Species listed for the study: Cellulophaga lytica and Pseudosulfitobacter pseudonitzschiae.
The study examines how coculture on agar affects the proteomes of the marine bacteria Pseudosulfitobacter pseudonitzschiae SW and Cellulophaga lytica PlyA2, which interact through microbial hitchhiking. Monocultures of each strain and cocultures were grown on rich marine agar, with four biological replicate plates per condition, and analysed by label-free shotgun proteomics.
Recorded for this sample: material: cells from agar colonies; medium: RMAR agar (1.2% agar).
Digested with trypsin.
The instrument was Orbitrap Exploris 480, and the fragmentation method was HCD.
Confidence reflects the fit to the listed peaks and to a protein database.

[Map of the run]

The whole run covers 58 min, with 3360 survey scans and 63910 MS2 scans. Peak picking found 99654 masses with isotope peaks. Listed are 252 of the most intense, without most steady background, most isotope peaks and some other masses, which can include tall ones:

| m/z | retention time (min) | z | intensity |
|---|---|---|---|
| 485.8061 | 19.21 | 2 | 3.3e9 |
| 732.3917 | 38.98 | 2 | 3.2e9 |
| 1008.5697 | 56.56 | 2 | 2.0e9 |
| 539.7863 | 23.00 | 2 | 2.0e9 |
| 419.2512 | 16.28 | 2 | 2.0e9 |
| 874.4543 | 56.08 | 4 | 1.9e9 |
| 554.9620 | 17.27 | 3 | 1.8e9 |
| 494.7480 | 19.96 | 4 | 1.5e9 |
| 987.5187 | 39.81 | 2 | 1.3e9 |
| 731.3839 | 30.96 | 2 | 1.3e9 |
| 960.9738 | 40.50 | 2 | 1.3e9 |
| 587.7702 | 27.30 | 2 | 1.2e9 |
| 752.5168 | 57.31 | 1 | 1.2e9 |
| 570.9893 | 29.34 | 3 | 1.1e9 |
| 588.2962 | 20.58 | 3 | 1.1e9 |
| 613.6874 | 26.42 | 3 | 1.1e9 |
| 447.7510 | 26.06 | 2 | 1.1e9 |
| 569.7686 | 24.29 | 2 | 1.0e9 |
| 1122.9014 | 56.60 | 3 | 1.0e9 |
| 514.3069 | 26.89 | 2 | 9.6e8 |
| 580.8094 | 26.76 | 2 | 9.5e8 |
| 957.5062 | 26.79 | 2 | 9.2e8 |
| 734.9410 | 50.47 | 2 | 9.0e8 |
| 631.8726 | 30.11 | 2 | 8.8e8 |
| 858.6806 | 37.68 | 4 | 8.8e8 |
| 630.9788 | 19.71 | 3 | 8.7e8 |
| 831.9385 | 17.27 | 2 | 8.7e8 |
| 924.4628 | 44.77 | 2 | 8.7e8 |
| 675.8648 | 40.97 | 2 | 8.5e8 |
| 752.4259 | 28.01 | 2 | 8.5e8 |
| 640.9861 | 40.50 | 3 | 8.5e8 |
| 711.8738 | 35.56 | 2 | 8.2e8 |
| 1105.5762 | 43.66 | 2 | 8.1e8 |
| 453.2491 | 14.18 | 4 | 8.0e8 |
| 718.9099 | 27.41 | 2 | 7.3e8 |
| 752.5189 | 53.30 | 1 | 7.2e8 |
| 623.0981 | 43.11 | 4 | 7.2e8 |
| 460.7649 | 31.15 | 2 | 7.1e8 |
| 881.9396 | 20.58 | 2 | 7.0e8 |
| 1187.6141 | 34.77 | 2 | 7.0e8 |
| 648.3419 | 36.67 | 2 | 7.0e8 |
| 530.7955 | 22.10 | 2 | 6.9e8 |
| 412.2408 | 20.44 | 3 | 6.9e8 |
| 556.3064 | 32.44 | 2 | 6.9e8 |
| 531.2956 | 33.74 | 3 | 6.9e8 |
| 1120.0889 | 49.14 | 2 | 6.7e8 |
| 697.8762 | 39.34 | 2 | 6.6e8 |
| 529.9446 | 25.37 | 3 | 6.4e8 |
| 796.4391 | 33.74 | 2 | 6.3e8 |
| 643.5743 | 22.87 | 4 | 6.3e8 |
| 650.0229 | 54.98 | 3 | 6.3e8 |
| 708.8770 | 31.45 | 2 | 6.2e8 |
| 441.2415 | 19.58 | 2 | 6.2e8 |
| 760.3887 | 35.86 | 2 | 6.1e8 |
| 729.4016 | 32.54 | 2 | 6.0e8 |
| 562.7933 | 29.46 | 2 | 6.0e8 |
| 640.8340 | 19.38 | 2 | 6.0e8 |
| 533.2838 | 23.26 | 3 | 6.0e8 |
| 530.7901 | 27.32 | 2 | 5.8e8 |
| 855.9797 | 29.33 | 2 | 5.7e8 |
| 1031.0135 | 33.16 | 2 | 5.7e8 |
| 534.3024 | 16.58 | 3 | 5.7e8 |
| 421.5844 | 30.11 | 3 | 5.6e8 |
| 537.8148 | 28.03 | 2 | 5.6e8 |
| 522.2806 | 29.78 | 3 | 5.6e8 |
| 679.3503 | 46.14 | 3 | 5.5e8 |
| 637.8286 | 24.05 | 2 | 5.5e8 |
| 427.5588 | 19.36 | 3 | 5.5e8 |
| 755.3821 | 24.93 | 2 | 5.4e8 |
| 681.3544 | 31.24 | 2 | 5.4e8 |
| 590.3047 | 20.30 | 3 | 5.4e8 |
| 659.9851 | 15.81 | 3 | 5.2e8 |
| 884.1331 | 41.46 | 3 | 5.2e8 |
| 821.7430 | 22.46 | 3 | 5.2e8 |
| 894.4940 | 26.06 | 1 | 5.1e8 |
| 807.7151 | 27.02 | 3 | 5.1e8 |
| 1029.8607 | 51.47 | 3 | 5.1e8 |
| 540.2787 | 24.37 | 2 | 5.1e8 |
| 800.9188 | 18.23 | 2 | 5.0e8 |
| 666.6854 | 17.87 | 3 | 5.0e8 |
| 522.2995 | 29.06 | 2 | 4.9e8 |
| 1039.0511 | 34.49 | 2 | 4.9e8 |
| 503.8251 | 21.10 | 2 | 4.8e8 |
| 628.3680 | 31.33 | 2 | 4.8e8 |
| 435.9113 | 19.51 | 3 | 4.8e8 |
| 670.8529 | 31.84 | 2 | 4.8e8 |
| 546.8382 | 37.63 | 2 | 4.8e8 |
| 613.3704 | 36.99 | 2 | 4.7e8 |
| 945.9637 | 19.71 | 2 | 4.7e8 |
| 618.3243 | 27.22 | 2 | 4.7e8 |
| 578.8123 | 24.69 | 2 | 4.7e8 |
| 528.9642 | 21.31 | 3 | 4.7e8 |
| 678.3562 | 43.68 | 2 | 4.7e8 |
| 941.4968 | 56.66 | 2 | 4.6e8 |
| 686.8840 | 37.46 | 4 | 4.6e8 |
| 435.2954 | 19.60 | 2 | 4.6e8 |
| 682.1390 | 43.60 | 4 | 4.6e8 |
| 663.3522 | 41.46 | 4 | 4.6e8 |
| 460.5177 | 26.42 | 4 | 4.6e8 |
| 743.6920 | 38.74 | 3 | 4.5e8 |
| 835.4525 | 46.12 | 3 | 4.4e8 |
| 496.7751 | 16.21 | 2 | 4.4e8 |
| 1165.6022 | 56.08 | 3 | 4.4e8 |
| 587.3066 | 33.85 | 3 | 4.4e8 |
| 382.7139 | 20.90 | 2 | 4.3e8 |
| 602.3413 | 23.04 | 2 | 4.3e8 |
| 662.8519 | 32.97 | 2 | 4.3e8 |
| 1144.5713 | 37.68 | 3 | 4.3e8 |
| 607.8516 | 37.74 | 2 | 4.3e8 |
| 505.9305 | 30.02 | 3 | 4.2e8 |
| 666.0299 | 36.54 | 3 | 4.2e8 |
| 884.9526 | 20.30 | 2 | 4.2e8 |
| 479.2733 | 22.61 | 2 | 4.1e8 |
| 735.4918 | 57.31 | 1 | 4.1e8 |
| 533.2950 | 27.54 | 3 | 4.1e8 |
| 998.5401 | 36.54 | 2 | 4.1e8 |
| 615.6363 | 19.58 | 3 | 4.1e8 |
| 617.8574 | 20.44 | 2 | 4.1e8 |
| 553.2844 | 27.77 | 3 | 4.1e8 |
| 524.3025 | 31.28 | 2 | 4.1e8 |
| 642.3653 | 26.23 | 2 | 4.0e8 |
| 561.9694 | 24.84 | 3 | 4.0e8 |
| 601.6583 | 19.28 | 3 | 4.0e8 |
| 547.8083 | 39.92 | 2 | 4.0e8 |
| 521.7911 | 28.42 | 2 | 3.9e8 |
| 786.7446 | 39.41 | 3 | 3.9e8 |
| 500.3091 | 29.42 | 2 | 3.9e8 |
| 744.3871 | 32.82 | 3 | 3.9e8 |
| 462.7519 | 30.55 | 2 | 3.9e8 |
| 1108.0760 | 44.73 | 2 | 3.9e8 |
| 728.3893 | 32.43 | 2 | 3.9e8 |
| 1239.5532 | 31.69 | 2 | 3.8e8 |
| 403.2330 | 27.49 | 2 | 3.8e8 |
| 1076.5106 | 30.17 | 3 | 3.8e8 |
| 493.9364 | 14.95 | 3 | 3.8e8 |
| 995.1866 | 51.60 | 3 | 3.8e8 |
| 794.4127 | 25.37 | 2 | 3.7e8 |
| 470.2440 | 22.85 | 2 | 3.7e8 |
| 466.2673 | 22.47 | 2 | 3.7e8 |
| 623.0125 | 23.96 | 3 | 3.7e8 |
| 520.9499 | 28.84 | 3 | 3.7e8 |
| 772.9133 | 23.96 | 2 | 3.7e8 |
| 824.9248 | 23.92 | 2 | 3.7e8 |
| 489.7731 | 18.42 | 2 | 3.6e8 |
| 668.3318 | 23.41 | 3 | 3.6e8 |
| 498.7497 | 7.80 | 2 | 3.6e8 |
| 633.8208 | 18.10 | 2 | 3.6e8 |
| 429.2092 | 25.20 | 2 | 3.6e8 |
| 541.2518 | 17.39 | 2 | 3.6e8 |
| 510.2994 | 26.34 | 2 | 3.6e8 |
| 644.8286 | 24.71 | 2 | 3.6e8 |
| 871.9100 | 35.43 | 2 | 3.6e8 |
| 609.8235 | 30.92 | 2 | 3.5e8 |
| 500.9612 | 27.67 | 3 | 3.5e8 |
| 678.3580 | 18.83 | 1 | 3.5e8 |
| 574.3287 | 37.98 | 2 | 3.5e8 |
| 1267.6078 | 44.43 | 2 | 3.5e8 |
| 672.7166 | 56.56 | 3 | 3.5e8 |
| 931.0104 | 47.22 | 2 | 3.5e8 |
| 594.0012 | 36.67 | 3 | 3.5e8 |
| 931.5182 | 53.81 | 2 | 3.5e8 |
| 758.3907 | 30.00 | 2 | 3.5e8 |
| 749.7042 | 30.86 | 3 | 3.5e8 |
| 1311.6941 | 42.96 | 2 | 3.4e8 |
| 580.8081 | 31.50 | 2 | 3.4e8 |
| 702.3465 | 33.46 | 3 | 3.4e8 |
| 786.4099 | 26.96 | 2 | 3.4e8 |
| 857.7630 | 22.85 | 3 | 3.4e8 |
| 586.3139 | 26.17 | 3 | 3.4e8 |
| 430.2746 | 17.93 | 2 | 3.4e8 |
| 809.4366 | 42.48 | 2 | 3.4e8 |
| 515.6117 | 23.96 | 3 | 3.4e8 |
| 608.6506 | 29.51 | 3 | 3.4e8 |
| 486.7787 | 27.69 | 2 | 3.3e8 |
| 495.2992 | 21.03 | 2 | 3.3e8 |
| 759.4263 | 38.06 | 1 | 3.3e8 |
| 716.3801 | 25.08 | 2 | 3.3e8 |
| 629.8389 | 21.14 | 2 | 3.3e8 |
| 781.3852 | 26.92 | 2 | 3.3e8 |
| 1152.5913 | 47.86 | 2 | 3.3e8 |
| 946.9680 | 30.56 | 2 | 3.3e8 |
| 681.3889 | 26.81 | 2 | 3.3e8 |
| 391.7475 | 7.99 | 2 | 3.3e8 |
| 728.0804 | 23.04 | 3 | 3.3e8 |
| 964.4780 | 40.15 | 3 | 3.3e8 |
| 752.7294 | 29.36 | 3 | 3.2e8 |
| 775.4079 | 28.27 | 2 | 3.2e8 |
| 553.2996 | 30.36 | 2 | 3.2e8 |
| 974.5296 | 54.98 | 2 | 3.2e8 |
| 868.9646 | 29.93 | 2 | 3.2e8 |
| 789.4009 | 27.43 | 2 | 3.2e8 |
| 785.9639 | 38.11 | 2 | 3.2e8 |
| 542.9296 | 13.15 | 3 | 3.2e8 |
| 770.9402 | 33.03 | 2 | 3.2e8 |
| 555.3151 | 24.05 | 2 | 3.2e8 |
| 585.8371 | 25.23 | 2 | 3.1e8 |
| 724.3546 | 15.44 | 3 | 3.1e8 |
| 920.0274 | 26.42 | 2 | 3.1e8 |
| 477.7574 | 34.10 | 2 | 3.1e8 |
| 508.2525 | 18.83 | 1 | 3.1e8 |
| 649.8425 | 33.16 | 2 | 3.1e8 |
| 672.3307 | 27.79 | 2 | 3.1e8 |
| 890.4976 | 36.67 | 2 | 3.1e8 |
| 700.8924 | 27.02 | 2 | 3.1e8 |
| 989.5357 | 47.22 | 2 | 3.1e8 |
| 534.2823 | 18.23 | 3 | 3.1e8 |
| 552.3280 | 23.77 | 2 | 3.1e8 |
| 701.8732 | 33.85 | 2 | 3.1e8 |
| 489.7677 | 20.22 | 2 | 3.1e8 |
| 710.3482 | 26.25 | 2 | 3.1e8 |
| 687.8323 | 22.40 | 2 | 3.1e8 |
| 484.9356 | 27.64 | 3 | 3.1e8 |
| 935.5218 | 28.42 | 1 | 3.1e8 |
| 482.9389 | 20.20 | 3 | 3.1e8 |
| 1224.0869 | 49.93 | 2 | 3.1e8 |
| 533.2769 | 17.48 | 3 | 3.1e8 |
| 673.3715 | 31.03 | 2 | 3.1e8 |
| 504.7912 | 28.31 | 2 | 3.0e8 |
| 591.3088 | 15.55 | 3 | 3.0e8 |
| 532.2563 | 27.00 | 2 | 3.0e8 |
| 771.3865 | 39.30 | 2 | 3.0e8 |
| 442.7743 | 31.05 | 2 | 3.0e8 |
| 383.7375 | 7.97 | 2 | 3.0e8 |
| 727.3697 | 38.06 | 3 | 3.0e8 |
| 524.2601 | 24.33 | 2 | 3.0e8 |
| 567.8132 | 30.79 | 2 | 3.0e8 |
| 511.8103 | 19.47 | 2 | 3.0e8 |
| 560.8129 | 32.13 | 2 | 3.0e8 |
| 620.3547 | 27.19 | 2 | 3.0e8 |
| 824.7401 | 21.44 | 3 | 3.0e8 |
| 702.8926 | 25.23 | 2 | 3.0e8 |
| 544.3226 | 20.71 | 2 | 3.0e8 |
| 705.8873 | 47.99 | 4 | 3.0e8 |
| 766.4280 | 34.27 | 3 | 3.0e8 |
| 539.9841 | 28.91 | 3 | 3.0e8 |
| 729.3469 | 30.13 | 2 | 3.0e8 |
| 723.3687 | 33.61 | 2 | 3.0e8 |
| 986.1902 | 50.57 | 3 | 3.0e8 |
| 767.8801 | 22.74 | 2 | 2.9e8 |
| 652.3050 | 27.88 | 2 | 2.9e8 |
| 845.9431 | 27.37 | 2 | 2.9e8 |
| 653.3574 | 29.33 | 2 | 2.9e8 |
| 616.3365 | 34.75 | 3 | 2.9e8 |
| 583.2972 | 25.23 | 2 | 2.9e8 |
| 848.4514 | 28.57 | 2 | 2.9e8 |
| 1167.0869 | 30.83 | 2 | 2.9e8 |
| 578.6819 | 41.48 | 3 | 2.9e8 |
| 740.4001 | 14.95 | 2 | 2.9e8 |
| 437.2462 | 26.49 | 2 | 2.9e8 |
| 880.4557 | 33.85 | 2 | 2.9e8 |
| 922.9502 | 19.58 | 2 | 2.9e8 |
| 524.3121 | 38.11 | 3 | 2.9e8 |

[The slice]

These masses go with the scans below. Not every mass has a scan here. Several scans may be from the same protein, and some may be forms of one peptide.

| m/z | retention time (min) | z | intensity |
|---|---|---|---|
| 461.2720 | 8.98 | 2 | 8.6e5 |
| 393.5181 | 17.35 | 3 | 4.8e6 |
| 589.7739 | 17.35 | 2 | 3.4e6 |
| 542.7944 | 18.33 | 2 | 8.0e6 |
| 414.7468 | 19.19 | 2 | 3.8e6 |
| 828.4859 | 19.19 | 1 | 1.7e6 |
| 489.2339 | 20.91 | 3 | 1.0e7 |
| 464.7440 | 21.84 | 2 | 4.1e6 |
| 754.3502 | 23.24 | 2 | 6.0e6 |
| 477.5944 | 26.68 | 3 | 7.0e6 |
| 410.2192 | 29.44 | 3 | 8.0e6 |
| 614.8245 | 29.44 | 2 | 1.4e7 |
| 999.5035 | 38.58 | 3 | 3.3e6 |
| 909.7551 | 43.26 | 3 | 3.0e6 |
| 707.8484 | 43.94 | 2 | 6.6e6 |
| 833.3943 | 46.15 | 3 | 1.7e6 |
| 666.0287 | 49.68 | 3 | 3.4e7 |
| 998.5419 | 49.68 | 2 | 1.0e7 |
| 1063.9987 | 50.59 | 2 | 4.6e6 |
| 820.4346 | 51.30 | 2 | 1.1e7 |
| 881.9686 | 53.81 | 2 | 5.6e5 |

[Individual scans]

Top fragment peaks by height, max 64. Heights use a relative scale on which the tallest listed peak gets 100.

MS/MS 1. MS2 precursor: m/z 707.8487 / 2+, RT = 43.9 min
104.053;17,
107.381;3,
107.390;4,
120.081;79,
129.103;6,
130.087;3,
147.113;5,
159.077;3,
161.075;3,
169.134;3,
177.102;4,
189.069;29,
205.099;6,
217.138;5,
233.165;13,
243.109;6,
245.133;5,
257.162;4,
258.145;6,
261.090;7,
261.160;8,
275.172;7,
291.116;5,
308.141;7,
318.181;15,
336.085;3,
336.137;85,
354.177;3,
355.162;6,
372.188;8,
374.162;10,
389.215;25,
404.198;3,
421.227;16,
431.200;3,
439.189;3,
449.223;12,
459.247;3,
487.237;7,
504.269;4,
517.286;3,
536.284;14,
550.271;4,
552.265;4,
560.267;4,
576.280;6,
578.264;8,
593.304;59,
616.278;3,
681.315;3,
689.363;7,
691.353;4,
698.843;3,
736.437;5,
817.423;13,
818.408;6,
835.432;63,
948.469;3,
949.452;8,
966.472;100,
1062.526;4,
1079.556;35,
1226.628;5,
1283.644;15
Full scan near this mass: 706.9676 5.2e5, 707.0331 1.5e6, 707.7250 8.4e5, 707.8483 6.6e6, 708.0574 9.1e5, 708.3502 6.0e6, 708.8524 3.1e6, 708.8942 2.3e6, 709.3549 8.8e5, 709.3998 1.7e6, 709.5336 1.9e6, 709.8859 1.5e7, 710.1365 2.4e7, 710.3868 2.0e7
Ranking:
1. MGFLMELGFNQK	very high, 99%
Protein: Thioesterase-like protein (Celly_1060, F0RET4)
Ions assigned: y1 = 147.11; y2 = 275.17; y3 = 389.22; y4 = 536.28; y5 = 593.30; y7 = 835.43; y8 = 966.47; y9 = 1079.56; y10 = 1226.63; y11 = 1283.64; b2 = 189.07; b3 = 336.14; b4 = 449.22; y1-18 = 129.10; y1-17 = 130.09; y2-18 = 257.16; y2-17 = 258.15; y3-17 = 372.19; y5-17 = 576.28; y6-17 = 689.36; y7-18 = 817.42; y7-17 = 818.41; y8-18 = 948.47; y8-17 = 949.45; y9-17 = 1062.53; a2 = 161.08; a3 = 308.14; a4 = 421.23; precursor-18^2 = 698.84; internal GF-28 = 177.10; internal GF = 205.10; internal LM-28 = 217.14; internal FL-28 = 233.17; internal NQ = 243.11; internal LM = 245.13; internal ME = 261.09; internal FL = 261.16; internal GFL = 318.18; internal MELG = 431.20; imm. M = 104.05; imm. F = 120.08

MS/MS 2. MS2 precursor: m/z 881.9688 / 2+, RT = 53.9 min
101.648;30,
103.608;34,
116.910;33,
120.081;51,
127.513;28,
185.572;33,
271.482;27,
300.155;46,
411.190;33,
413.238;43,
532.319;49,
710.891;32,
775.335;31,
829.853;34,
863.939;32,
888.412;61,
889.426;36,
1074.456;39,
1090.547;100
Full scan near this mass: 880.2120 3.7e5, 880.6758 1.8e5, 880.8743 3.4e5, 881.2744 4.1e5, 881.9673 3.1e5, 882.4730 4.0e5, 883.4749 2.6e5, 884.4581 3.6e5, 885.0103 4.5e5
Ranking: no confident match

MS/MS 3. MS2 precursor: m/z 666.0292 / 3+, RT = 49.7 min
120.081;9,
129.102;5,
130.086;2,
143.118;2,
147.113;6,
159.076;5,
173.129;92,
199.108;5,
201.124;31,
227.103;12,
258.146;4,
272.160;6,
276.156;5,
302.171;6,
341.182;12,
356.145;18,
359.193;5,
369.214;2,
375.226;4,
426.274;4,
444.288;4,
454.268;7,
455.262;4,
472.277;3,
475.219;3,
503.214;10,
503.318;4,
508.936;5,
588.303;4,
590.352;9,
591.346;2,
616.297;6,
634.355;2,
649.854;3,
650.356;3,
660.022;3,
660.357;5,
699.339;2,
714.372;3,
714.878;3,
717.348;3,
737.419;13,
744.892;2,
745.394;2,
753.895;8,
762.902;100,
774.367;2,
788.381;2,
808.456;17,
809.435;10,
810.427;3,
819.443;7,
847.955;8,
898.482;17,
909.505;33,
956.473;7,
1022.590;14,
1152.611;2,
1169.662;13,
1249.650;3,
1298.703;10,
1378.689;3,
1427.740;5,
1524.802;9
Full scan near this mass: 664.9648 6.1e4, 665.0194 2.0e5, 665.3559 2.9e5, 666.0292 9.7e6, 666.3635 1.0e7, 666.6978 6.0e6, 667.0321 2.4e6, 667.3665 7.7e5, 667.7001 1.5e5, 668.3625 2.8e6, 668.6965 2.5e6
Ranking:
1. SLTGLPEEFLTAFSKVEK	very high, 99%
Protein: Thioesterase-like protein (Celly_1060, F0RET4)
Ions assigned: y1 = 147.11; y2 = 276.16; y3 = 375.23; y4 = 503.32; y5 = 590.35; y6 = 737.42; y6^2 = 369.21; y7 = 808.46; y8 = 909.51; y9 = 1022.59; y10 = 1169.66; y11 = 1298.70; y11^2 = 649.85; y12 = 1427.74; y12^2 = 714.37; y13 = 1524.80; y13^2 = 762.90; y14^2 = 819.44; y15^2 = 847.96; y16^2 = 898.48; b2 = 201.12; b3 = 302.17; b4 = 359.19; b5 = 472.28; y1-18 = 129.10; y1-17 = 130.09; y2-18 = 258.15; y13-18^2 = 753.90; b4-18 = 341.18; b5-18 = 454.27; b9-18 = 956.47; a2 = 173.13; precursor-18^3 = 660.02; precursor-17^3 = 660.36; internal TG = 159.08; internal PE-28 = 199.11; internal PE = 227.10; internal LTG = 272.16; internal PEE = 356.15; internal PEEF = 503.21; internal PEEFL = 616.30; internal PEEFLT = 717.35; imm. F = 120.08; y11^2+i = 650.36; y12^2+i = 714.88

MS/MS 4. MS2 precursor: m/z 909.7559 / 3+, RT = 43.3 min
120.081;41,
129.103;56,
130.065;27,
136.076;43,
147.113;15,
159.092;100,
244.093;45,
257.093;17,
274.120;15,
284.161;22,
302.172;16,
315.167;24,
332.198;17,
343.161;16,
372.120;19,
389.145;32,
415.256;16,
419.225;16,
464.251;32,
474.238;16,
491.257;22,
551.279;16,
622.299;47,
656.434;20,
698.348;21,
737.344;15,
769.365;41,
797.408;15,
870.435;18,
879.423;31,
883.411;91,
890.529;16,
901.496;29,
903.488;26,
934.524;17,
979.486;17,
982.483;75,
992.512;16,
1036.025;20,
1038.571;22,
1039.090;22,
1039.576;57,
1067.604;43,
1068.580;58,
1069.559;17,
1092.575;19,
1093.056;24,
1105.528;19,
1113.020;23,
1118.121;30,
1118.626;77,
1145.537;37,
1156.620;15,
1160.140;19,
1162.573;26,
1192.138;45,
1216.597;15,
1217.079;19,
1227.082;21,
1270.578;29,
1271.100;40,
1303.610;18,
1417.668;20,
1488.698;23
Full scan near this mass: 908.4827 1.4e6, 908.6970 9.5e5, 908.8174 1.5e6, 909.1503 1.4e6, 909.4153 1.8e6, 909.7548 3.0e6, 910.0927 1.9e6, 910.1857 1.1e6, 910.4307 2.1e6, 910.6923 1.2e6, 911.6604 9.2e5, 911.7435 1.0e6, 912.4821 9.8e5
Ranking:
1. WSDIDANWHLANSAYVNFMSQTR selected as M+1	very high, 99%
Protein: Thioesterase-like protein (Celly_1060, F0RET4)
Ions assigned: y4 = 491.26; y5 = 622.30; y6 = 769.37; y7 = 883.41; y8 = 982.48; y9 = 1145.54; y10 = 1216.60; y11 = 1303.61; y12 = 1417.67; y13 = 1488.70; y19^2 = 1113.02; y21^2 = 1227.08; y22^2 = 1270.58; b2 = 274.12; b3 = 389.15; y4-17 = 474.24; imm. F = 120.08; imm. Y = 136.08; imm. W = 159.09

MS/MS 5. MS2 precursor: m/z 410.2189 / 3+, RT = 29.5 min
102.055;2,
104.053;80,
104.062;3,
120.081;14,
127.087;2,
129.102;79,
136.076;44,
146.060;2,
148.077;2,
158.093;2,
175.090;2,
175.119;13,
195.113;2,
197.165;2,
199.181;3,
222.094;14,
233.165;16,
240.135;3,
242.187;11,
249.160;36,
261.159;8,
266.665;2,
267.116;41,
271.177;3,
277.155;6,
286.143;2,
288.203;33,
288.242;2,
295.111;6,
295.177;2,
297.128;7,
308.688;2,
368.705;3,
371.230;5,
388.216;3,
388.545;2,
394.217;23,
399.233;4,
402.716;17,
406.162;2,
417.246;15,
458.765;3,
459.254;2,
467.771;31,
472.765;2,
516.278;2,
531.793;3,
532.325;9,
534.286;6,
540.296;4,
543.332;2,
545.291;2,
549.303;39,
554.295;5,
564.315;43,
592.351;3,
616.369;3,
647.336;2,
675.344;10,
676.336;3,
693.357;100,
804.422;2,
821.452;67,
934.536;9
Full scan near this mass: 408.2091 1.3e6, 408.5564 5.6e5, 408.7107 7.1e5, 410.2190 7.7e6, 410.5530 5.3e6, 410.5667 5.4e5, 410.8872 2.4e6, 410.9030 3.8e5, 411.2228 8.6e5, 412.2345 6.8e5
Ranking:
1. MYLKEFEIR	very high, 99%
Protein: Thioesterase-like protein (Celly_1060, F0RET4)
Ions assigned: y1 = 175.12; y2 = 288.20; y3 = 417.25; y4 = 564.32; y5 = 693.36; y6 = 821.45; y7 = 934.54; y7^2 = 467.77; y8^2 = 549.30; b2 = 295.11; y1-17 = 158.09; y2-17 = 271.18; y3-18 = 399.23; y5-18 = 675.34; y5-17 = 676.34; y6-17 = 804.42; y6-17^2 = 402.72; y7-18^2 = 458.77; y7-17^2 = 459.25; y8-18^2 = 540.30; a2 = 267.12; internal LK = 242.19; internal YL-28 = 249.16; internal YL = 277.16; internal LKE = 371.23; internal EFE = 406.16; imm. E = 102.06; imm. M = 104.05; imm. F = 120.08; imm. Y = 136.08

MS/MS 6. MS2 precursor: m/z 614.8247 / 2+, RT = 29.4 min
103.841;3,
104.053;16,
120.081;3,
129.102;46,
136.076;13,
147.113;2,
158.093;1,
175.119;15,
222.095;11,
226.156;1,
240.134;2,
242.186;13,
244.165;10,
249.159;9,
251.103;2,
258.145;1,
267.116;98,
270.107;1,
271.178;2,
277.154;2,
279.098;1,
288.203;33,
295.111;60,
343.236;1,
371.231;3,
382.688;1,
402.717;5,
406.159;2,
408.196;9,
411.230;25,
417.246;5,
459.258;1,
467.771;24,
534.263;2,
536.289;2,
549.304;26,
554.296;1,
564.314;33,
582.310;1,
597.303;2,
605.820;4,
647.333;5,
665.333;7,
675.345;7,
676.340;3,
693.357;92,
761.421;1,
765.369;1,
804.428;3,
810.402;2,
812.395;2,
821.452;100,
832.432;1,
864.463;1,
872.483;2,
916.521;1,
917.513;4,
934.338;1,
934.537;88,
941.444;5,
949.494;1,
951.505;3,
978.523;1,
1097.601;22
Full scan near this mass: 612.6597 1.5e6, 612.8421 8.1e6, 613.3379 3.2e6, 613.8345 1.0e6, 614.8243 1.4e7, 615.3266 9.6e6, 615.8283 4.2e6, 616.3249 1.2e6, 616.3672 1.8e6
Same neutral mass as scan 5, in a different charge state and at about the same time. Shared peaks include that scan's y2, y3, y4, y5, y6, y7, y7^2 and y8^2.
Ranking:
1. MYLKEFEIR	very high, 99%
Protein: Thioesterase-like protein (Celly_1060, F0RET4)
Ions assigned: y1 = 175.12; y2 = 288.20; y3 = 417.25; y4 = 564.31; y5 = 693.36; y6 = 821.45; y6^2 = 411.23; y7 = 934.54; y7^2 = 467.77; y8 = 1097.60; y8^2 = 549.30; b2 = 295.11; b3 = 408.20; b4 = 536.29; b5 = 665.33; b6 = 812.40; b7 = 941.44; y1-17 = 158.09; y2-17 = 271.18; y5-18 = 675.35; y6-17 = 804.43; y6-17^2 = 402.72; y7-18 = 916.52; y7-17 = 917.51; y7-17^2 = 459.26; a2 = 267.12; precursor-18^2 = 605.82; internal KE-18 = 240.13; internal LK = 242.19; internal YL-28 = 249.16; internal KE = 258.15; internal YL = 277.15; internal LKE = 371.23; internal EFE = 406.16; imm. M = 104.05; imm. F = 120.08; imm. Y = 136.08

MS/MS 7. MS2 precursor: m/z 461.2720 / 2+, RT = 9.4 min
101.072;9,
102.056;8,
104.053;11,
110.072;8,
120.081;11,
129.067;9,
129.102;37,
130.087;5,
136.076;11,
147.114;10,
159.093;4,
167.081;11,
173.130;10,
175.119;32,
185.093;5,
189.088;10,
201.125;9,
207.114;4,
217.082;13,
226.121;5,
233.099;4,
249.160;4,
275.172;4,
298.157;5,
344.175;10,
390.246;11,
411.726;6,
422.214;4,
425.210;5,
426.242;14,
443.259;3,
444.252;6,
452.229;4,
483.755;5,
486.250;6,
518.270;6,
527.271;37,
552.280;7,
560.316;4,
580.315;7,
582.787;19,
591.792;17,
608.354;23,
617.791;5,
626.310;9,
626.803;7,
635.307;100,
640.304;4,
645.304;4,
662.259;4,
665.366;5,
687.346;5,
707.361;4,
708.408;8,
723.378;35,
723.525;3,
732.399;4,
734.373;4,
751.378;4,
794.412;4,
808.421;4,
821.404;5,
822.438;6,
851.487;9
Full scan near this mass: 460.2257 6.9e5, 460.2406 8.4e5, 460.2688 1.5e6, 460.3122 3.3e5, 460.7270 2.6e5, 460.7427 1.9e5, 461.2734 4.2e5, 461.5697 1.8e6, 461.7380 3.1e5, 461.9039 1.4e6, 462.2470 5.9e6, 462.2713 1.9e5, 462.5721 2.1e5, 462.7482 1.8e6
Ranking: no confident match

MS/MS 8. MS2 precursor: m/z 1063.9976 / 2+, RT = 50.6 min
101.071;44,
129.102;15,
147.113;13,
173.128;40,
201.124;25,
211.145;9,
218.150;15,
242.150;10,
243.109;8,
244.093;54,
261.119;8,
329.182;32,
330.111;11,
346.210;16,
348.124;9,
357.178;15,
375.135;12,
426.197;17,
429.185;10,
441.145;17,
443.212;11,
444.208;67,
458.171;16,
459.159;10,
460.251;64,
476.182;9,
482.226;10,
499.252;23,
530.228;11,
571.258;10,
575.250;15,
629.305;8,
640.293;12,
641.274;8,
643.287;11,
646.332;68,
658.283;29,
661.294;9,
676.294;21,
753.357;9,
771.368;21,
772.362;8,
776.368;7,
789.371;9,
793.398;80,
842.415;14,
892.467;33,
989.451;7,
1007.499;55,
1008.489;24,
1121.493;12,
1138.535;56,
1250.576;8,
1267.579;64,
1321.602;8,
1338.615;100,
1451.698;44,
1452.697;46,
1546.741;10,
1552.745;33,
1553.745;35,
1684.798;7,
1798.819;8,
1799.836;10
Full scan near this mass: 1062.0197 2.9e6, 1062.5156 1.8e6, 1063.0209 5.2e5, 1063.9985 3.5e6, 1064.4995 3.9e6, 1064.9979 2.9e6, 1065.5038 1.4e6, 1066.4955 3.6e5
Ranking:
1. SLQDMTLAEMDVFWNQAK	very high, 99%
Protein: Nucleoside triphosphate pyrophosphohydrolase (Celly_0061, F0RFF4)
Ions assigned: y1 = 147.11; y2 = 218.15; y3 = 346.21; y4 = 460.25; y5 = 646.33; y6 = 793.40; y7 = 892.47; y8 = 1007.50; y9 = 1138.54; y10 = 1267.58; y11 = 1338.62; y12 = 1451.70; y13 = 1552.75; y15 = 1798.82; b2 = 201.12; b3 = 329.18; b4 = 444.21; b5 = 575.25; b6 = 676.29; y1-18 = 129.10; y5-17 = 629.31; y6-17 = 776.37; y11-17^2 = 661.29; b4-18 = 426.20; b6-18 = 658.28; b7-18 = 771.37; b7-17 = 772.36; b8-18 = 842.42; a2 = 173.13; internal LQ = 242.15; internal NQ = 243.11; internal QD = 244.09; internal DMT-18 = 330.11; internal DMT = 348.12; internal LQD = 357.18; internal QDM = 375.14; internal QDMT = 476.18; imm. Q = 101.07; y12+i = 1452.70; y13+i = 1553.75; y15+i = 1799.84

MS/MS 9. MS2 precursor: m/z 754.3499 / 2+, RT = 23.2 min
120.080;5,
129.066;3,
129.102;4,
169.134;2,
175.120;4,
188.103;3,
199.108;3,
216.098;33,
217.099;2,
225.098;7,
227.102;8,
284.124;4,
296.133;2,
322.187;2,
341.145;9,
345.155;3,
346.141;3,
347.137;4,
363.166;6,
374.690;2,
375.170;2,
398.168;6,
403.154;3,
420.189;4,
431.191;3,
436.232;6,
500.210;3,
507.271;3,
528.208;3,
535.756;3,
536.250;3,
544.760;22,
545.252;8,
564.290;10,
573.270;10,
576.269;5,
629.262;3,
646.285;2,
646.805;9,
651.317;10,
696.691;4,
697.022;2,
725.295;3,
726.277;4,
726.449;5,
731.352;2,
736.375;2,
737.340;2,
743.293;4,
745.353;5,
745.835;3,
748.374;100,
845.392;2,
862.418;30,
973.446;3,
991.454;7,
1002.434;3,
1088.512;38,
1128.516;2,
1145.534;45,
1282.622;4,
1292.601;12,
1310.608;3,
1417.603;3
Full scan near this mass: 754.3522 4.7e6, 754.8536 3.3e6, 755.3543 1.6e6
Ranking: no peptide assigned

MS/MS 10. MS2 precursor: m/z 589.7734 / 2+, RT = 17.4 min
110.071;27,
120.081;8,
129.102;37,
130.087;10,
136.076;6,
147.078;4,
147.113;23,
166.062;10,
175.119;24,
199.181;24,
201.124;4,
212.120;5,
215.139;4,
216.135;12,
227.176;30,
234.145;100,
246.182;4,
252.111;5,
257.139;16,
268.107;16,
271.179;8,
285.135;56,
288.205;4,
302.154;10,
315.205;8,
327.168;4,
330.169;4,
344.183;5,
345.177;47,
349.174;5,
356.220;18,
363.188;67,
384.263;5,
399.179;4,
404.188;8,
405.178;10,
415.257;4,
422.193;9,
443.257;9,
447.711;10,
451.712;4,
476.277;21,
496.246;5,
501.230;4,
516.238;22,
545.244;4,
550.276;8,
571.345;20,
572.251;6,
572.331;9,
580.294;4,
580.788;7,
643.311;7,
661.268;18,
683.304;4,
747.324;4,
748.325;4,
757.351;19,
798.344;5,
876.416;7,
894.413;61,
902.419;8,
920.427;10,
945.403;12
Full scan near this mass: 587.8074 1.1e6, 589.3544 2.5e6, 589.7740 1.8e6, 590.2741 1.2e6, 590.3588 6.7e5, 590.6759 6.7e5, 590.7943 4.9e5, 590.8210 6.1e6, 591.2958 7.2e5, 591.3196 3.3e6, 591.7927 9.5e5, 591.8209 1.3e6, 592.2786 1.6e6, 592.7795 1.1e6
Ranking:
1. FHHNFFDSK	very high, 99%
Protein: Thioesterase-like protein (Celly_1060, F0RET4)
Ions assigned: y1 = 147.11; y2 = 234.15; y3 = 349.17; y4 = 496.25; y5 = 643.31; y6 = 757.35; y7 = 894.41; y7^2 = 447.71; y8^2 = 516.24; b2 = 285.14; b3 = 422.19; b5 = 683.30; b7 = 945.40; y1-18 = 129.10; y1-17 = 130.09; y2-18 = 216.14; b3-18 = 404.19; a2 = 257.14; internal HN = 252.11; internal HNF = 399.18; imm. H = 110.07; imm. F = 120.08

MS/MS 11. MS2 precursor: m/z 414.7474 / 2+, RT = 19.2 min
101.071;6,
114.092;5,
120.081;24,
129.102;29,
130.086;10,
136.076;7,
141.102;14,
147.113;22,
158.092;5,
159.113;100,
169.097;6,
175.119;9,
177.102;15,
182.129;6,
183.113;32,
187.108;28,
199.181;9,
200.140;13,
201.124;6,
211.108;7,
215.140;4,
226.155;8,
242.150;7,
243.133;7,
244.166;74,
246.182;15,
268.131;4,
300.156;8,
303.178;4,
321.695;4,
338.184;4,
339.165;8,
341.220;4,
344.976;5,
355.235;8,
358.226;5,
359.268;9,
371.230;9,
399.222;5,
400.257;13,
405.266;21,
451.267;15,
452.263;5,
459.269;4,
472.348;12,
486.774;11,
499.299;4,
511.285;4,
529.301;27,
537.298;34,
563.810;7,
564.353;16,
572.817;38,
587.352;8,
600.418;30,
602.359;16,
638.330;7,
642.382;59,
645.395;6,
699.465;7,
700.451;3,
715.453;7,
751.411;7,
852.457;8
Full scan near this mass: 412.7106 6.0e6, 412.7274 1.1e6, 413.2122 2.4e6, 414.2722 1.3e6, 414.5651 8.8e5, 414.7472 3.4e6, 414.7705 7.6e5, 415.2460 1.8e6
Ranking:
1. SVLEGVPK	very high, 99%
Protein: Nucleoside triphosphate pyrophosphohydrolase (Celly_0061, F0RFF4)
Ions assigned: y1 = 147.11; y2 = 244.17; y4 = 400.26; y5 = 529.30; y6 = 642.38; y6^2 = 321.70; y7^2 = 371.23; b2 = 187.11; y1-18 = 129.10; y1-17 = 130.09; y2-18 = 226.16; y5-18 = 511.29; b2-18 = 169.10; a2 = 159.11; internal LEG = 300.16; internal VLEG = 399.22

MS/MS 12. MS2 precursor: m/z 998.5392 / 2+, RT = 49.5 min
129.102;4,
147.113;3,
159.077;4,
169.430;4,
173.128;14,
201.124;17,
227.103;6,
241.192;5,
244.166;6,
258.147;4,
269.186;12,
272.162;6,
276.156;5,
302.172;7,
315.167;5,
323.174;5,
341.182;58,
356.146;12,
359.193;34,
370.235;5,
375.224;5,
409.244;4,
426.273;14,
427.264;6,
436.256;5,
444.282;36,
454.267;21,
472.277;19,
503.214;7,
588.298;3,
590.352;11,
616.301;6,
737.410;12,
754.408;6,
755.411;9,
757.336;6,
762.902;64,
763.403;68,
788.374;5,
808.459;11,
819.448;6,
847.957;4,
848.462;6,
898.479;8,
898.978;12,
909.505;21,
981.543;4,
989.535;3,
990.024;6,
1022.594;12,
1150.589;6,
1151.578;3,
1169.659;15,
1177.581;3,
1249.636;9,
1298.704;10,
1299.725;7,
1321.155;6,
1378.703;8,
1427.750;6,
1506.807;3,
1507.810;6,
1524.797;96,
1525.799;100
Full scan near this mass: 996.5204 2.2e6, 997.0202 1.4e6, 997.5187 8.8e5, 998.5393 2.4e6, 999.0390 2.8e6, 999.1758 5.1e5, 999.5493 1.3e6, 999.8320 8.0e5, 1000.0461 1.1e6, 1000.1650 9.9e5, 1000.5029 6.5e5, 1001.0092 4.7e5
The same neutral mass as scan 3, in a different charge state and at about the same time. Shared peaks include scan 3's y10, y11, y12, y13, y13^2, y14^2, y15^2 and y16^2.
Ranking:
1. SLTGLPEEFLTAFSKVEK	very high, 99%
Protein: Thioesterase-like protein (Celly_1060, F0RET4)
Ions assigned: y1 = 147.11; y2 = 276.16; y3 = 375.22; y5 = 590.35; y7 = 808.46; y8 = 909.51; y9 = 1022.59; y10 = 1169.66; y11 = 1298.70; y12 = 1427.75; y13 = 1524.80; y13^2 = 762.90; y14^2 = 819.45; y15^2 = 847.96; y16^2 = 898.48; b2 = 201.12; b3 = 302.17; b4 = 359.19; b5 = 472.28; y1-18 = 129.10; y2-18 = 258.15; b4-18 = 341.18; b5-18 = 454.27; a2 = 173.13; a5 = 444.28; precursor-18^2 = 989.54; precursor-17^2 = 990.02; internal TG = 159.08; internal PE = 227.10; internal LTG = 272.16; internal PEE = 356.15; internal PEEF = 503.21; internal PEEFL = 616.30; y13^2+i = 763.40; y15^2+i = 848.46; y16^2+i = 898.98; y13+i = 1525.80

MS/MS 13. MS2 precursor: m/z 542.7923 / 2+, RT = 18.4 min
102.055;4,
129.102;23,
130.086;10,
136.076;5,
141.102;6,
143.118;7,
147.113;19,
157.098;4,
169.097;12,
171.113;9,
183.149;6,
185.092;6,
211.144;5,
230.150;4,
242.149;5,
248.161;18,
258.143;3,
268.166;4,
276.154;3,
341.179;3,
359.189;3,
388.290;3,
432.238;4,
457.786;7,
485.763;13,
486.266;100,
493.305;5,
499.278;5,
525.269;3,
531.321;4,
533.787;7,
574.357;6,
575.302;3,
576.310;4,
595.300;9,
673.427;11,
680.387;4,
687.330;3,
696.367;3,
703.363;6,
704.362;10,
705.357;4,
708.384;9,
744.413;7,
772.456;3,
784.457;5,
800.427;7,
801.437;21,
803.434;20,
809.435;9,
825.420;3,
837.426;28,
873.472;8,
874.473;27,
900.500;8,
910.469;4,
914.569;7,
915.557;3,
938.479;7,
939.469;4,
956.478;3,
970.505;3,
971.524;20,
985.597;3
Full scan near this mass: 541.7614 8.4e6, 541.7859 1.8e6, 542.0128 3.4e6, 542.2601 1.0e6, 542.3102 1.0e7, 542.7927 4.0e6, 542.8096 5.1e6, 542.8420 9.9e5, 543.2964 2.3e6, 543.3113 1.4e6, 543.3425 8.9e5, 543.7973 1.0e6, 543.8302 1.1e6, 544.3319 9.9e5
Ranking:
1. RFQYLETK	very high, 99%
Protein: Nucleoside triphosphate pyrophosphohydrolase (Celly_0061, F0RFF4)
Ions assigned: y1 = 147.11; y2 = 248.16; b3 = 432.24; b4 = 595.30; b5 = 708.38; b6 = 837.43; b7 = 938.48; y1-18 = 129.10; y1-17 = 130.09; y2-18 = 230.15; y3-18 = 359.19; y7-18 = 910.47; a5 = 680.39; a6 = 809.44; precursor-18^2 = 533.79; imm. E = 102.06; imm. Y = 136.08
Probably co-isolated: VALQVADKIK/2 at m/z 542.84, with b2 = 171.11; y3 = 388.29; y5 = 574.36; y6 = 673.43; y8 = 914.57

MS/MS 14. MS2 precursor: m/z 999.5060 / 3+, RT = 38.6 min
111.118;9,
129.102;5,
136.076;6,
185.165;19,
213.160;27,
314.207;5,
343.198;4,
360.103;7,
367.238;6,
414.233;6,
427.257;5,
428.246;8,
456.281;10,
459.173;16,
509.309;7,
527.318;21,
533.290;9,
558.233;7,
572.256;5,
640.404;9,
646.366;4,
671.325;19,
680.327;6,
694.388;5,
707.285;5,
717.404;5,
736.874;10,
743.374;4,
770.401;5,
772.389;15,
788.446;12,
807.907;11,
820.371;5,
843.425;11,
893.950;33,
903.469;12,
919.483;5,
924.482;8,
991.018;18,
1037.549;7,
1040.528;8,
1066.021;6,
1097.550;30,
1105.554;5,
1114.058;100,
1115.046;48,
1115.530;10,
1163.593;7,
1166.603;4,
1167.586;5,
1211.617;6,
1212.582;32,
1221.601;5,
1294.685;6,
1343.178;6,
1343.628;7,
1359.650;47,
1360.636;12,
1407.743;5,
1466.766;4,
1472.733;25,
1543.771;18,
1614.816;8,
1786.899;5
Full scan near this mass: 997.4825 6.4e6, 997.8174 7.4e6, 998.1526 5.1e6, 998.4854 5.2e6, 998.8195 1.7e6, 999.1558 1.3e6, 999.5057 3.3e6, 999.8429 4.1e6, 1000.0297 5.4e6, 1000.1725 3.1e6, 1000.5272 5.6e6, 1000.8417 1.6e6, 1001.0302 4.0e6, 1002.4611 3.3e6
Ranking: no confident match
A peptide near this m/z would explain some peaks: IVTAAALFDGHDAAINIMR/2 at m/z 1000.03, with b2 = 213.16; b3 = 314.21; b5 = 456.28; b6 = 527.32; y4 = 533.29; b7 = 640.40; y5 = 646.37; y6 = 717.40; y7 = 788.45; y8 = 903.47; y9 = 1040.53; y10 = 1097.55; y11 = 1212.58; y12 = 1359.65; b15 = 1466.77; y13 = 1472.73; y14 = 1543.77; y17 = 1786.90

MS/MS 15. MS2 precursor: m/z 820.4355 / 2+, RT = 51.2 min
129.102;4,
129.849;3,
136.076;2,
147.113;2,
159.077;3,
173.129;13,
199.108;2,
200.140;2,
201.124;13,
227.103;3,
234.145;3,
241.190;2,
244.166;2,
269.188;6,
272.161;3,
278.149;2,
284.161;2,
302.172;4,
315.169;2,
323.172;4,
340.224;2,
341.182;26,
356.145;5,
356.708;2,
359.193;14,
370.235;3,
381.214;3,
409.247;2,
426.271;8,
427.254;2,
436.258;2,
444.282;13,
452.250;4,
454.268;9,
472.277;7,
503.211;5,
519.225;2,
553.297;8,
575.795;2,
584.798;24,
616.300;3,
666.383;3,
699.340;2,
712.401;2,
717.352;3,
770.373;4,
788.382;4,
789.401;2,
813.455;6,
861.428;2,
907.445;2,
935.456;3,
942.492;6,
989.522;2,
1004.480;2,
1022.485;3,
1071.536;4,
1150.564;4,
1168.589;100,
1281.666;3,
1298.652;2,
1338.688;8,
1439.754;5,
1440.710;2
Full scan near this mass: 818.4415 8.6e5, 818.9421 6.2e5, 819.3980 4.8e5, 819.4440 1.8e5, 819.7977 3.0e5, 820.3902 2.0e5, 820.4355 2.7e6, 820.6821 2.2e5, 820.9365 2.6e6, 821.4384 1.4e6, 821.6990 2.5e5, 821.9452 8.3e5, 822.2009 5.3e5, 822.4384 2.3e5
Compared with scan 12, the neutral mass is about 356.21 Da lighter. Recurring here: scan 12's b2, b3, b4, b5 and y1. Shifted by that mass: that scan's y5 to 234.15 (y2 here), y7 to 452.25 (y4 here), y8 to 553.30 (y5 here), y9 to 666.38 (y6 here), y10 to 813.46 (y7 here).
Ranking:
1. SLTGLPEEFLTAFSK	very high, 99%
Protein: Thioesterase-like protein (Celly_1060, F0RET4)
Ions assigned: y1 = 147.11; y2 = 234.15; y3 = 381.21; y4 = 452.25; y5 = 553.30; y6 = 666.38; y7 = 813.46; y8 = 942.49; y9 = 1071.54; y10 = 1168.59; y10^2 = 584.80; y11 = 1281.67; y12 = 1338.69; y13 = 1439.75; b2 = 201.12; b3 = 302.17; b4 = 359.19; b5 = 472.28; y1-18 = 129.10; y10-18^2 = 575.80; b3-18 = 284.16; b4-18 = 341.18; b5-18 = 454.27; a2 = 173.13; a5 = 444.28; internal TG = 159.08; internal PE-28 = 199.11; internal PE = 227.10; internal LTG = 272.16; internal PEE = 356.15; internal PEEF = 503.21; internal PEEFL = 616.30

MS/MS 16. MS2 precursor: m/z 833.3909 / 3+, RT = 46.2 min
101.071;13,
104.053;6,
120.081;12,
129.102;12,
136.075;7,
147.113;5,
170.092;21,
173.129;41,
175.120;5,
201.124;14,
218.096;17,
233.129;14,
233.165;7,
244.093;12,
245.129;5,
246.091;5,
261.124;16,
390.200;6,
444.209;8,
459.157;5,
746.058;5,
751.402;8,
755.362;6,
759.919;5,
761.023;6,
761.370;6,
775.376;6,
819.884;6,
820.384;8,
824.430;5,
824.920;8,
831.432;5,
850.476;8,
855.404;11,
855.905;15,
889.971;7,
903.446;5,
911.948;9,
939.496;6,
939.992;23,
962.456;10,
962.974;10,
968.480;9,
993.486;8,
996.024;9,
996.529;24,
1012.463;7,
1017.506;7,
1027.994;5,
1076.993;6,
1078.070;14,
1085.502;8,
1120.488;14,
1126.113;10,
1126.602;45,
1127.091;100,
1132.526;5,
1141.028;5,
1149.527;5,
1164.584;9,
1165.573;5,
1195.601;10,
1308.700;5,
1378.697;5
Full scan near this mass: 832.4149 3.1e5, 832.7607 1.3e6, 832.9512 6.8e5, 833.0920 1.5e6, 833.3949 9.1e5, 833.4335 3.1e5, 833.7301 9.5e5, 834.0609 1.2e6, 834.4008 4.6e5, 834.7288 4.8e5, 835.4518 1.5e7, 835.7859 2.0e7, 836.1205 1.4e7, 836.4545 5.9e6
Compared with scan 8, the neutral mass is about 371.17 Da heavier. Shared peaks include scan 8's b2 and b4. Shifted by that mass: that scan's y4 to 831.43 (y7 here), y5 to 1017.51 (y8 here), y6 to 1164.58 (y9 here), y8 to 1378.70 (y11 here).
Ranking:
1. SLQDMTLAEMDVFWNQAKKEN	high, 90%
Protein: Nucleoside triphosphate pyrophosphohydrolase (Celly_0061, F0RFF4)
Ions assigned: y3 = 390.20; y7 = 831.43; y8 = 1017.51; y9 = 1164.58; y11 = 1378.70; y12^2 = 755.36; y13^2 = 819.88; y14^2 = 855.40; y15^2 = 911.95; y16^2 = 962.46; y17^2 = 1027.99; y18^2 = 1085.50; y19^2 = 1149.53; b2 = 201.12; b4 = 444.21; b10 = 1120.49; y2-18 = 244.09; y18-17^2 = 1076.99; y19-17^2 = 1141.03; a2 = 173.13; imm. Q = 101.07; imm. M = 104.05; imm. F = 120.08; y13^2+i = 820.38; y14^2+i = 855.91

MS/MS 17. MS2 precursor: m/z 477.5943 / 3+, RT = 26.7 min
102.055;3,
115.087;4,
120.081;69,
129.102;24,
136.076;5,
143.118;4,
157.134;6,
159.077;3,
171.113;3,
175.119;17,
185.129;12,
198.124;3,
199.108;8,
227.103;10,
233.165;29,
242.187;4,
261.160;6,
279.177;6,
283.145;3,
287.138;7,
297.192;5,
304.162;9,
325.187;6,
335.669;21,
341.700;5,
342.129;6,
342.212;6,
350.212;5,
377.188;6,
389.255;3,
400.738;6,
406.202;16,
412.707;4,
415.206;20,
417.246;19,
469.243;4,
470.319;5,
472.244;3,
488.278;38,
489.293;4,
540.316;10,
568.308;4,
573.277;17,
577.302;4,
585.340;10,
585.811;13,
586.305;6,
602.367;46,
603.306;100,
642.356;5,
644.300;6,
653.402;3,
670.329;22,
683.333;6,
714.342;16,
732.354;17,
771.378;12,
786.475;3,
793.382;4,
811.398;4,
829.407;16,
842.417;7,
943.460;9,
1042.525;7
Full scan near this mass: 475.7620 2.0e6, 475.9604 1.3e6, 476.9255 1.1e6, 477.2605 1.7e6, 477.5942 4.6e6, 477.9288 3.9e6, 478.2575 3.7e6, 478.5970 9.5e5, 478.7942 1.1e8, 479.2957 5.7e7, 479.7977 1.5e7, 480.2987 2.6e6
Ranking:
1. FLKVNPEDALER	very high, 99%
Protein: Nucleoside triphosphate pyrophosphohydrolase (Celly_0061, F0RFF4)
Ions assigned: y1 = 175.12; y2 = 304.16; y3 = 417.25; y4 = 488.28; y5 = 603.31; y6 = 732.35; y7 = 829.41; y7^2 = 415.21; y9 = 1042.53; y10^2 = 585.81; y11^2 = 642.36; b2 = 261.16; b3 = 389.26; b5 = 602.37; b6^2 = 350.21; b8^2 = 472.24; y2-17 = 287.14; y6-18 = 714.34; y7-18 = 811.40; y7-18^2 = 406.20; y10-17^2 = 577.30; b5-17 = 585.34; b6-17^2 = 341.70; a2 = 233.17; internal PE-28 = 199.11; internal PE = 227.10; internal LK = 242.19; internal PED = 342.13; internal KVN = 342.21; imm. E = 102.06; imm. F = 120.08
Probably co-isolated: IATPPWDR/2 at m/z 478.25, with b2 = 185.13; y4 = 573.28; y5 = 670.33; y6 = 771.38; y7 = 842.42

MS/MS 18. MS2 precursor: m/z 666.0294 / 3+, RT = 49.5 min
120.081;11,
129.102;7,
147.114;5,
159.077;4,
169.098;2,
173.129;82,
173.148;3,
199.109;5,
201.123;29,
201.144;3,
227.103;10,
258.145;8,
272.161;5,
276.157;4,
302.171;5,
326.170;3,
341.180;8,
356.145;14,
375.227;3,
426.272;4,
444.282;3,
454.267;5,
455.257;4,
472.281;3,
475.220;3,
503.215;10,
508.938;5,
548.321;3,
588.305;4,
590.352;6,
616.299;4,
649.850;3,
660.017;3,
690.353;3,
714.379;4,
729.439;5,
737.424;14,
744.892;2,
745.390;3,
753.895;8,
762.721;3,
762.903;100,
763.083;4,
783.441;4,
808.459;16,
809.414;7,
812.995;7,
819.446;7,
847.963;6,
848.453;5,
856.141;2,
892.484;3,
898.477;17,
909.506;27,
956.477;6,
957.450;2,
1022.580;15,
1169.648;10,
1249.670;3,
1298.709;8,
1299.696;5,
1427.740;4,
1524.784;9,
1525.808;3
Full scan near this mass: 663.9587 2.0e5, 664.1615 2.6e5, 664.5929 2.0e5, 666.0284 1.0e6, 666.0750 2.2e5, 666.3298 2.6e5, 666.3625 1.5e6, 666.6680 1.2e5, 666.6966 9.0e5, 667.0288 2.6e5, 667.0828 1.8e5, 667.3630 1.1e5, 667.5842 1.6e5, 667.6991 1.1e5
The same precursor as scan 3 and at about the same time. Shared peaks include scan 3's y11^2, y12, y12^2, y13, y13^2, y14^2, y15^2 and y16^2.
Ranking:
1. SLTGLPEEFLTAFSKVEK	very high, 99%
Protein: Thioesterase-like protein (Celly_1060, F0RET4)
Ions assigned: y1 = 147.11; y2 = 276.16; y3 = 375.23; y5 = 590.35; y6 = 737.42; y7 = 808.46; y8 = 909.51; y8^2 = 455.26; y9 = 1022.58; y10 = 1169.65; y11 = 1298.71; y11^2 = 649.85; y12 = 1427.74; y12^2 = 714.38; y13 = 1524.78; y13^2 = 762.90; y14^2 = 819.45; y15^2 = 847.96; y16^2 = 898.48; b2 = 201.12; b3 = 302.17; b5 = 472.28; y1-18 = 129.10; y2-18 = 258.15; y8-17 = 892.48; y13-18^2 = 753.90; b4-18 = 341.18; b5-18 = 454.27; b8-18 = 809.41; b9-18 = 956.48; a2 = 173.13; a5 = 444.28; precursor-18^3 = 660.02; internal TG = 159.08; internal PE-28 = 199.11; internal PE = 227.10; internal LTG = 272.16; internal PEE = 356.15; internal PEEF = 503.22; internal PEEFL = 616.30; imm. F = 120.08

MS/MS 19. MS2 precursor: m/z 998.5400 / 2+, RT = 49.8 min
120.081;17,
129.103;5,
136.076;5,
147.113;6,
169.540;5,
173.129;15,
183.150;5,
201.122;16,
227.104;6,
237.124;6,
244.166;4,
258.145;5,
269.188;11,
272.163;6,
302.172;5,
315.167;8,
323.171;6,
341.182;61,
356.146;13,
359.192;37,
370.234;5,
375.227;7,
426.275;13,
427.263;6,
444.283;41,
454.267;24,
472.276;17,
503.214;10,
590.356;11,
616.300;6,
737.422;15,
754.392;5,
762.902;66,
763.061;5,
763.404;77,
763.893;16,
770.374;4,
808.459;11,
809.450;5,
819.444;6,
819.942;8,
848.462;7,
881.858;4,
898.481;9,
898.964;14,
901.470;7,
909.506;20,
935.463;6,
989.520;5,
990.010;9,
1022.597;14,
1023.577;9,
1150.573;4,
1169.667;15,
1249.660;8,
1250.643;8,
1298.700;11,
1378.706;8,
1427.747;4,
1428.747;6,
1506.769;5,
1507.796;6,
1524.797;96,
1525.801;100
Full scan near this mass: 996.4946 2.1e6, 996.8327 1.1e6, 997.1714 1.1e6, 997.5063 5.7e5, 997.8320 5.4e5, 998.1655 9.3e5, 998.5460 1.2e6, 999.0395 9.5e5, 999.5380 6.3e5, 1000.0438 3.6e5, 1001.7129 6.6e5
Same neutral mass as scan 3, in a different charge state and at about the same time. Shared peaks include that scan's y9, y10, y11, y12, y13, y13^2, y14^2 and y16^2.
Ranking:
1. SLTGLPEEFLTAFSKVEK	very high, 99%
Protein: Thioesterase-like protein (Celly_1060, F0RET4)
Ions assigned: y1 = 147.11; y3 = 375.23; y5 = 590.36; y6 = 737.42; y7 = 808.46; y8 = 909.51; y9 = 1022.60; y10 = 1169.67; y11 = 1298.70; y12 = 1427.75; y13 = 1524.80; y13^2 = 762.90; y14^2 = 819.44; y16^2 = 898.48; b2 = 201.12; b3 = 302.17; b4 = 359.19; b5 = 472.28; y1-18 = 129.10; y2-18 = 258.15; y13-17^2 = 754.39; b4-18 = 341.18; b5-18 = 454.27; a2 = 173.13; a5 = 444.28; internal PE = 227.10; internal LTG = 272.16; internal PEE = 356.15; internal PEEF = 503.21; internal PEEFL = 616.30; imm. F = 120.08; y13^2+i = 763.40; y14^2+i = 819.94; y12+i = 1428.75; y13+i = 1525.80

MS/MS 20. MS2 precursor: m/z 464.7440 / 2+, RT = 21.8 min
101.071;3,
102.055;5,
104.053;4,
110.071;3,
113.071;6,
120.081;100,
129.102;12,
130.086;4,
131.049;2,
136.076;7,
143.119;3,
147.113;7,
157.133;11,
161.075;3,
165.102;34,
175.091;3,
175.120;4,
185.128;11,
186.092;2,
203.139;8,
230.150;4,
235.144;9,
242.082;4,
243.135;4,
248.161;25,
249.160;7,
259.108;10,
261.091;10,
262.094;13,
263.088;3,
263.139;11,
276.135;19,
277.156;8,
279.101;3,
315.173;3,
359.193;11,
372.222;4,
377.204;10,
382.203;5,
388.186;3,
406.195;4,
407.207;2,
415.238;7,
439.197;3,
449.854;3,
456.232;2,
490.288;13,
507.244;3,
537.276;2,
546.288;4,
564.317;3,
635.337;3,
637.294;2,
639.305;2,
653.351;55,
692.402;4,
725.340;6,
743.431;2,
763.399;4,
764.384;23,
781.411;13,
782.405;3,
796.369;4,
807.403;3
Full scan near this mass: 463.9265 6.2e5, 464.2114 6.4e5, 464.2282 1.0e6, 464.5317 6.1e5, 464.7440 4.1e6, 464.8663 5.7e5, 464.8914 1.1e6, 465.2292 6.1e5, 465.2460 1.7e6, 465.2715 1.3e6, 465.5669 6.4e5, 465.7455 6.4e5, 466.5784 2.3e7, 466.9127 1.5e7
Compared with scan 13, the neutral mass is about 156.10 Da lighter. Shared peaks include scan 13's y1 and y2. Moved by the same mass: that scan's b3 to 276.14 (b2 here), b4 to 439.20 (b3 here).
Ranking:
1. FQYLETK	very high, 99%
Protein: Nucleoside triphosphate pyrophosphohydrolase (Celly_0061, F0RFF4)
Ions assigned: y1 = 147.11; y2 = 248.16; y3 = 377.20; y4 = 490.29; y5 = 653.35; y6 = 781.41; b2 = 276.14; b3 = 439.20; y1-18 = 129.10; y1-17 = 130.09; y2-18 = 230.15; y3-18 = 359.19; y5-18 = 635.34; y6-18 = 763.40; y6-17 = 764.38; y6-18^2 = 382.20; b2-17 = 259.11; precursor-17^2 = 456.23; internal LE = 243.14; internal YL-28 = 249.16; internal YL = 277.16; internal YLE-18 = 388.19; internal YLE = 406.20; internal YLET = 507.24; imm. Q = 101.07; imm. E = 102.06; imm. F = 120.08; imm. Y = 136.08

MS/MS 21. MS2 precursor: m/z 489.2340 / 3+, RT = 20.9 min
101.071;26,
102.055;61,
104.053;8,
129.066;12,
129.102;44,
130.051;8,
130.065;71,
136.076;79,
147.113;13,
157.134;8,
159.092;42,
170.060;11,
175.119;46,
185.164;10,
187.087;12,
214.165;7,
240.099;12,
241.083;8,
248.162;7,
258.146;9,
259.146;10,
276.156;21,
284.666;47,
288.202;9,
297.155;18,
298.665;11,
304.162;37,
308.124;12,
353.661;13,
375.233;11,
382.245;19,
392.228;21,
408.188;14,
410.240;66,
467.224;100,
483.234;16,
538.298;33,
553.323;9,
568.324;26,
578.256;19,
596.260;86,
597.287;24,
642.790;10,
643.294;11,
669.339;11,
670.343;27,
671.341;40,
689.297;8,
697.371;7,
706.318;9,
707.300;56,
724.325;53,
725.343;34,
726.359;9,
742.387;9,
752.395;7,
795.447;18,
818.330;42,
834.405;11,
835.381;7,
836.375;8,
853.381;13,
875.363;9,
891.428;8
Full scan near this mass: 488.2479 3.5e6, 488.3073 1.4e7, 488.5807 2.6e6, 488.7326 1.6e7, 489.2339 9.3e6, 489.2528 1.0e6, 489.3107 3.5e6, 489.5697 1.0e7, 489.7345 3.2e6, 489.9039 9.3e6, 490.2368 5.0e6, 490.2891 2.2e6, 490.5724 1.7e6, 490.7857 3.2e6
Ranking: unassigned

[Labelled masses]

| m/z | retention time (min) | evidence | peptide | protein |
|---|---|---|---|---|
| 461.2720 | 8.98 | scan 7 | unknown | - |
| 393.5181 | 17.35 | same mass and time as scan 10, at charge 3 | FHHNFFDSK | Thioesterase-like protein (F0RET4) |
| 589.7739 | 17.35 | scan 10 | FHHNFFDSK | Thioesterase-like protein (F0RET4) |
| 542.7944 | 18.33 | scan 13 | RFQYLETK | Nucleoside triphosphate pyrophosphohydrolase (F0RFF4) |
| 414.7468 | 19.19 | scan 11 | SVLEGVPK | Nucleoside triphosphate pyrophosphohydrolase (F0RFF4) |
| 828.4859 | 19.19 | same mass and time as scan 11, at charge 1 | SVLEGVPK | Nucleoside triphosphate pyrophosphohydrolase (F0RFF4) |
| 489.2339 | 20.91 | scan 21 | unknown | - |
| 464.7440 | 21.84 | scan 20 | FQYLETK | Nucleoside triphosphate pyrophosphohydrolase (F0RFF4) |
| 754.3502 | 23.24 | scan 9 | unknown | - |
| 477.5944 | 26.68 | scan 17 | FLKVNPEDALER | Nucleoside triphosphate pyrophosphohydrolase (F0RFF4) |
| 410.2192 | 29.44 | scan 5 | MYLKEFEIR | Thioesterase-like protein (F0RET4) |
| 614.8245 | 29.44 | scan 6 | MYLKEFEIR | Thioesterase-like protein (F0RET4) |
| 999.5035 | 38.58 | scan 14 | unknown | - |
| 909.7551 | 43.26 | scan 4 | WSDIDANWHLANSAYVNFMSQTR selected as M+1 | Thioesterase-like protein (F0RET4) |
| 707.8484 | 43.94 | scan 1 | MGFLMELGFNQK | Thioesterase-like protein (F0RET4) |
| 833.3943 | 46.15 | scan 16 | SLQDMTLAEMDVFWNQAKKEN | Nucleoside triphosphate pyrophosphohydrolase (F0RFF4) |
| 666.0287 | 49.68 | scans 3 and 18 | SLTGLPEEFLTAFSKVEK | Thioesterase-like protein (F0RET4) |
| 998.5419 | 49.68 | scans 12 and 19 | SLTGLPEEFLTAFSKVEK | Thioesterase-like protein (F0RET4) |
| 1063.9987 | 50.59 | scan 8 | SLQDMTLAEMDVFWNQAK | Nucleoside triphosphate pyrophosphohydrolase (F0RFF4) |
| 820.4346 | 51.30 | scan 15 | SLTGLPEEFLTAFSK | Thioesterase-like protein (F0RET4) |
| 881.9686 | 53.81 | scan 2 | unknown | - |

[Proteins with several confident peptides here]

- Scans 1, 3, 4, 5, 6, 10, 12, 15, 18 and 19: 6 peptides of Thioesterase-like protein (Celly_1060, F0RET4). These scans cover residues 1-44, 90-98 and 118-135 of its 159 residues.
- Scans 8, 11, 13, 16, 17 and 20: 6 peptides of Nucleoside triphosphate pyrophosphohydrolase (Celly_0061, F0RFF4). These scans cover residues 130-137, 205-216, 224-231 and 238-258 of its 258 residues.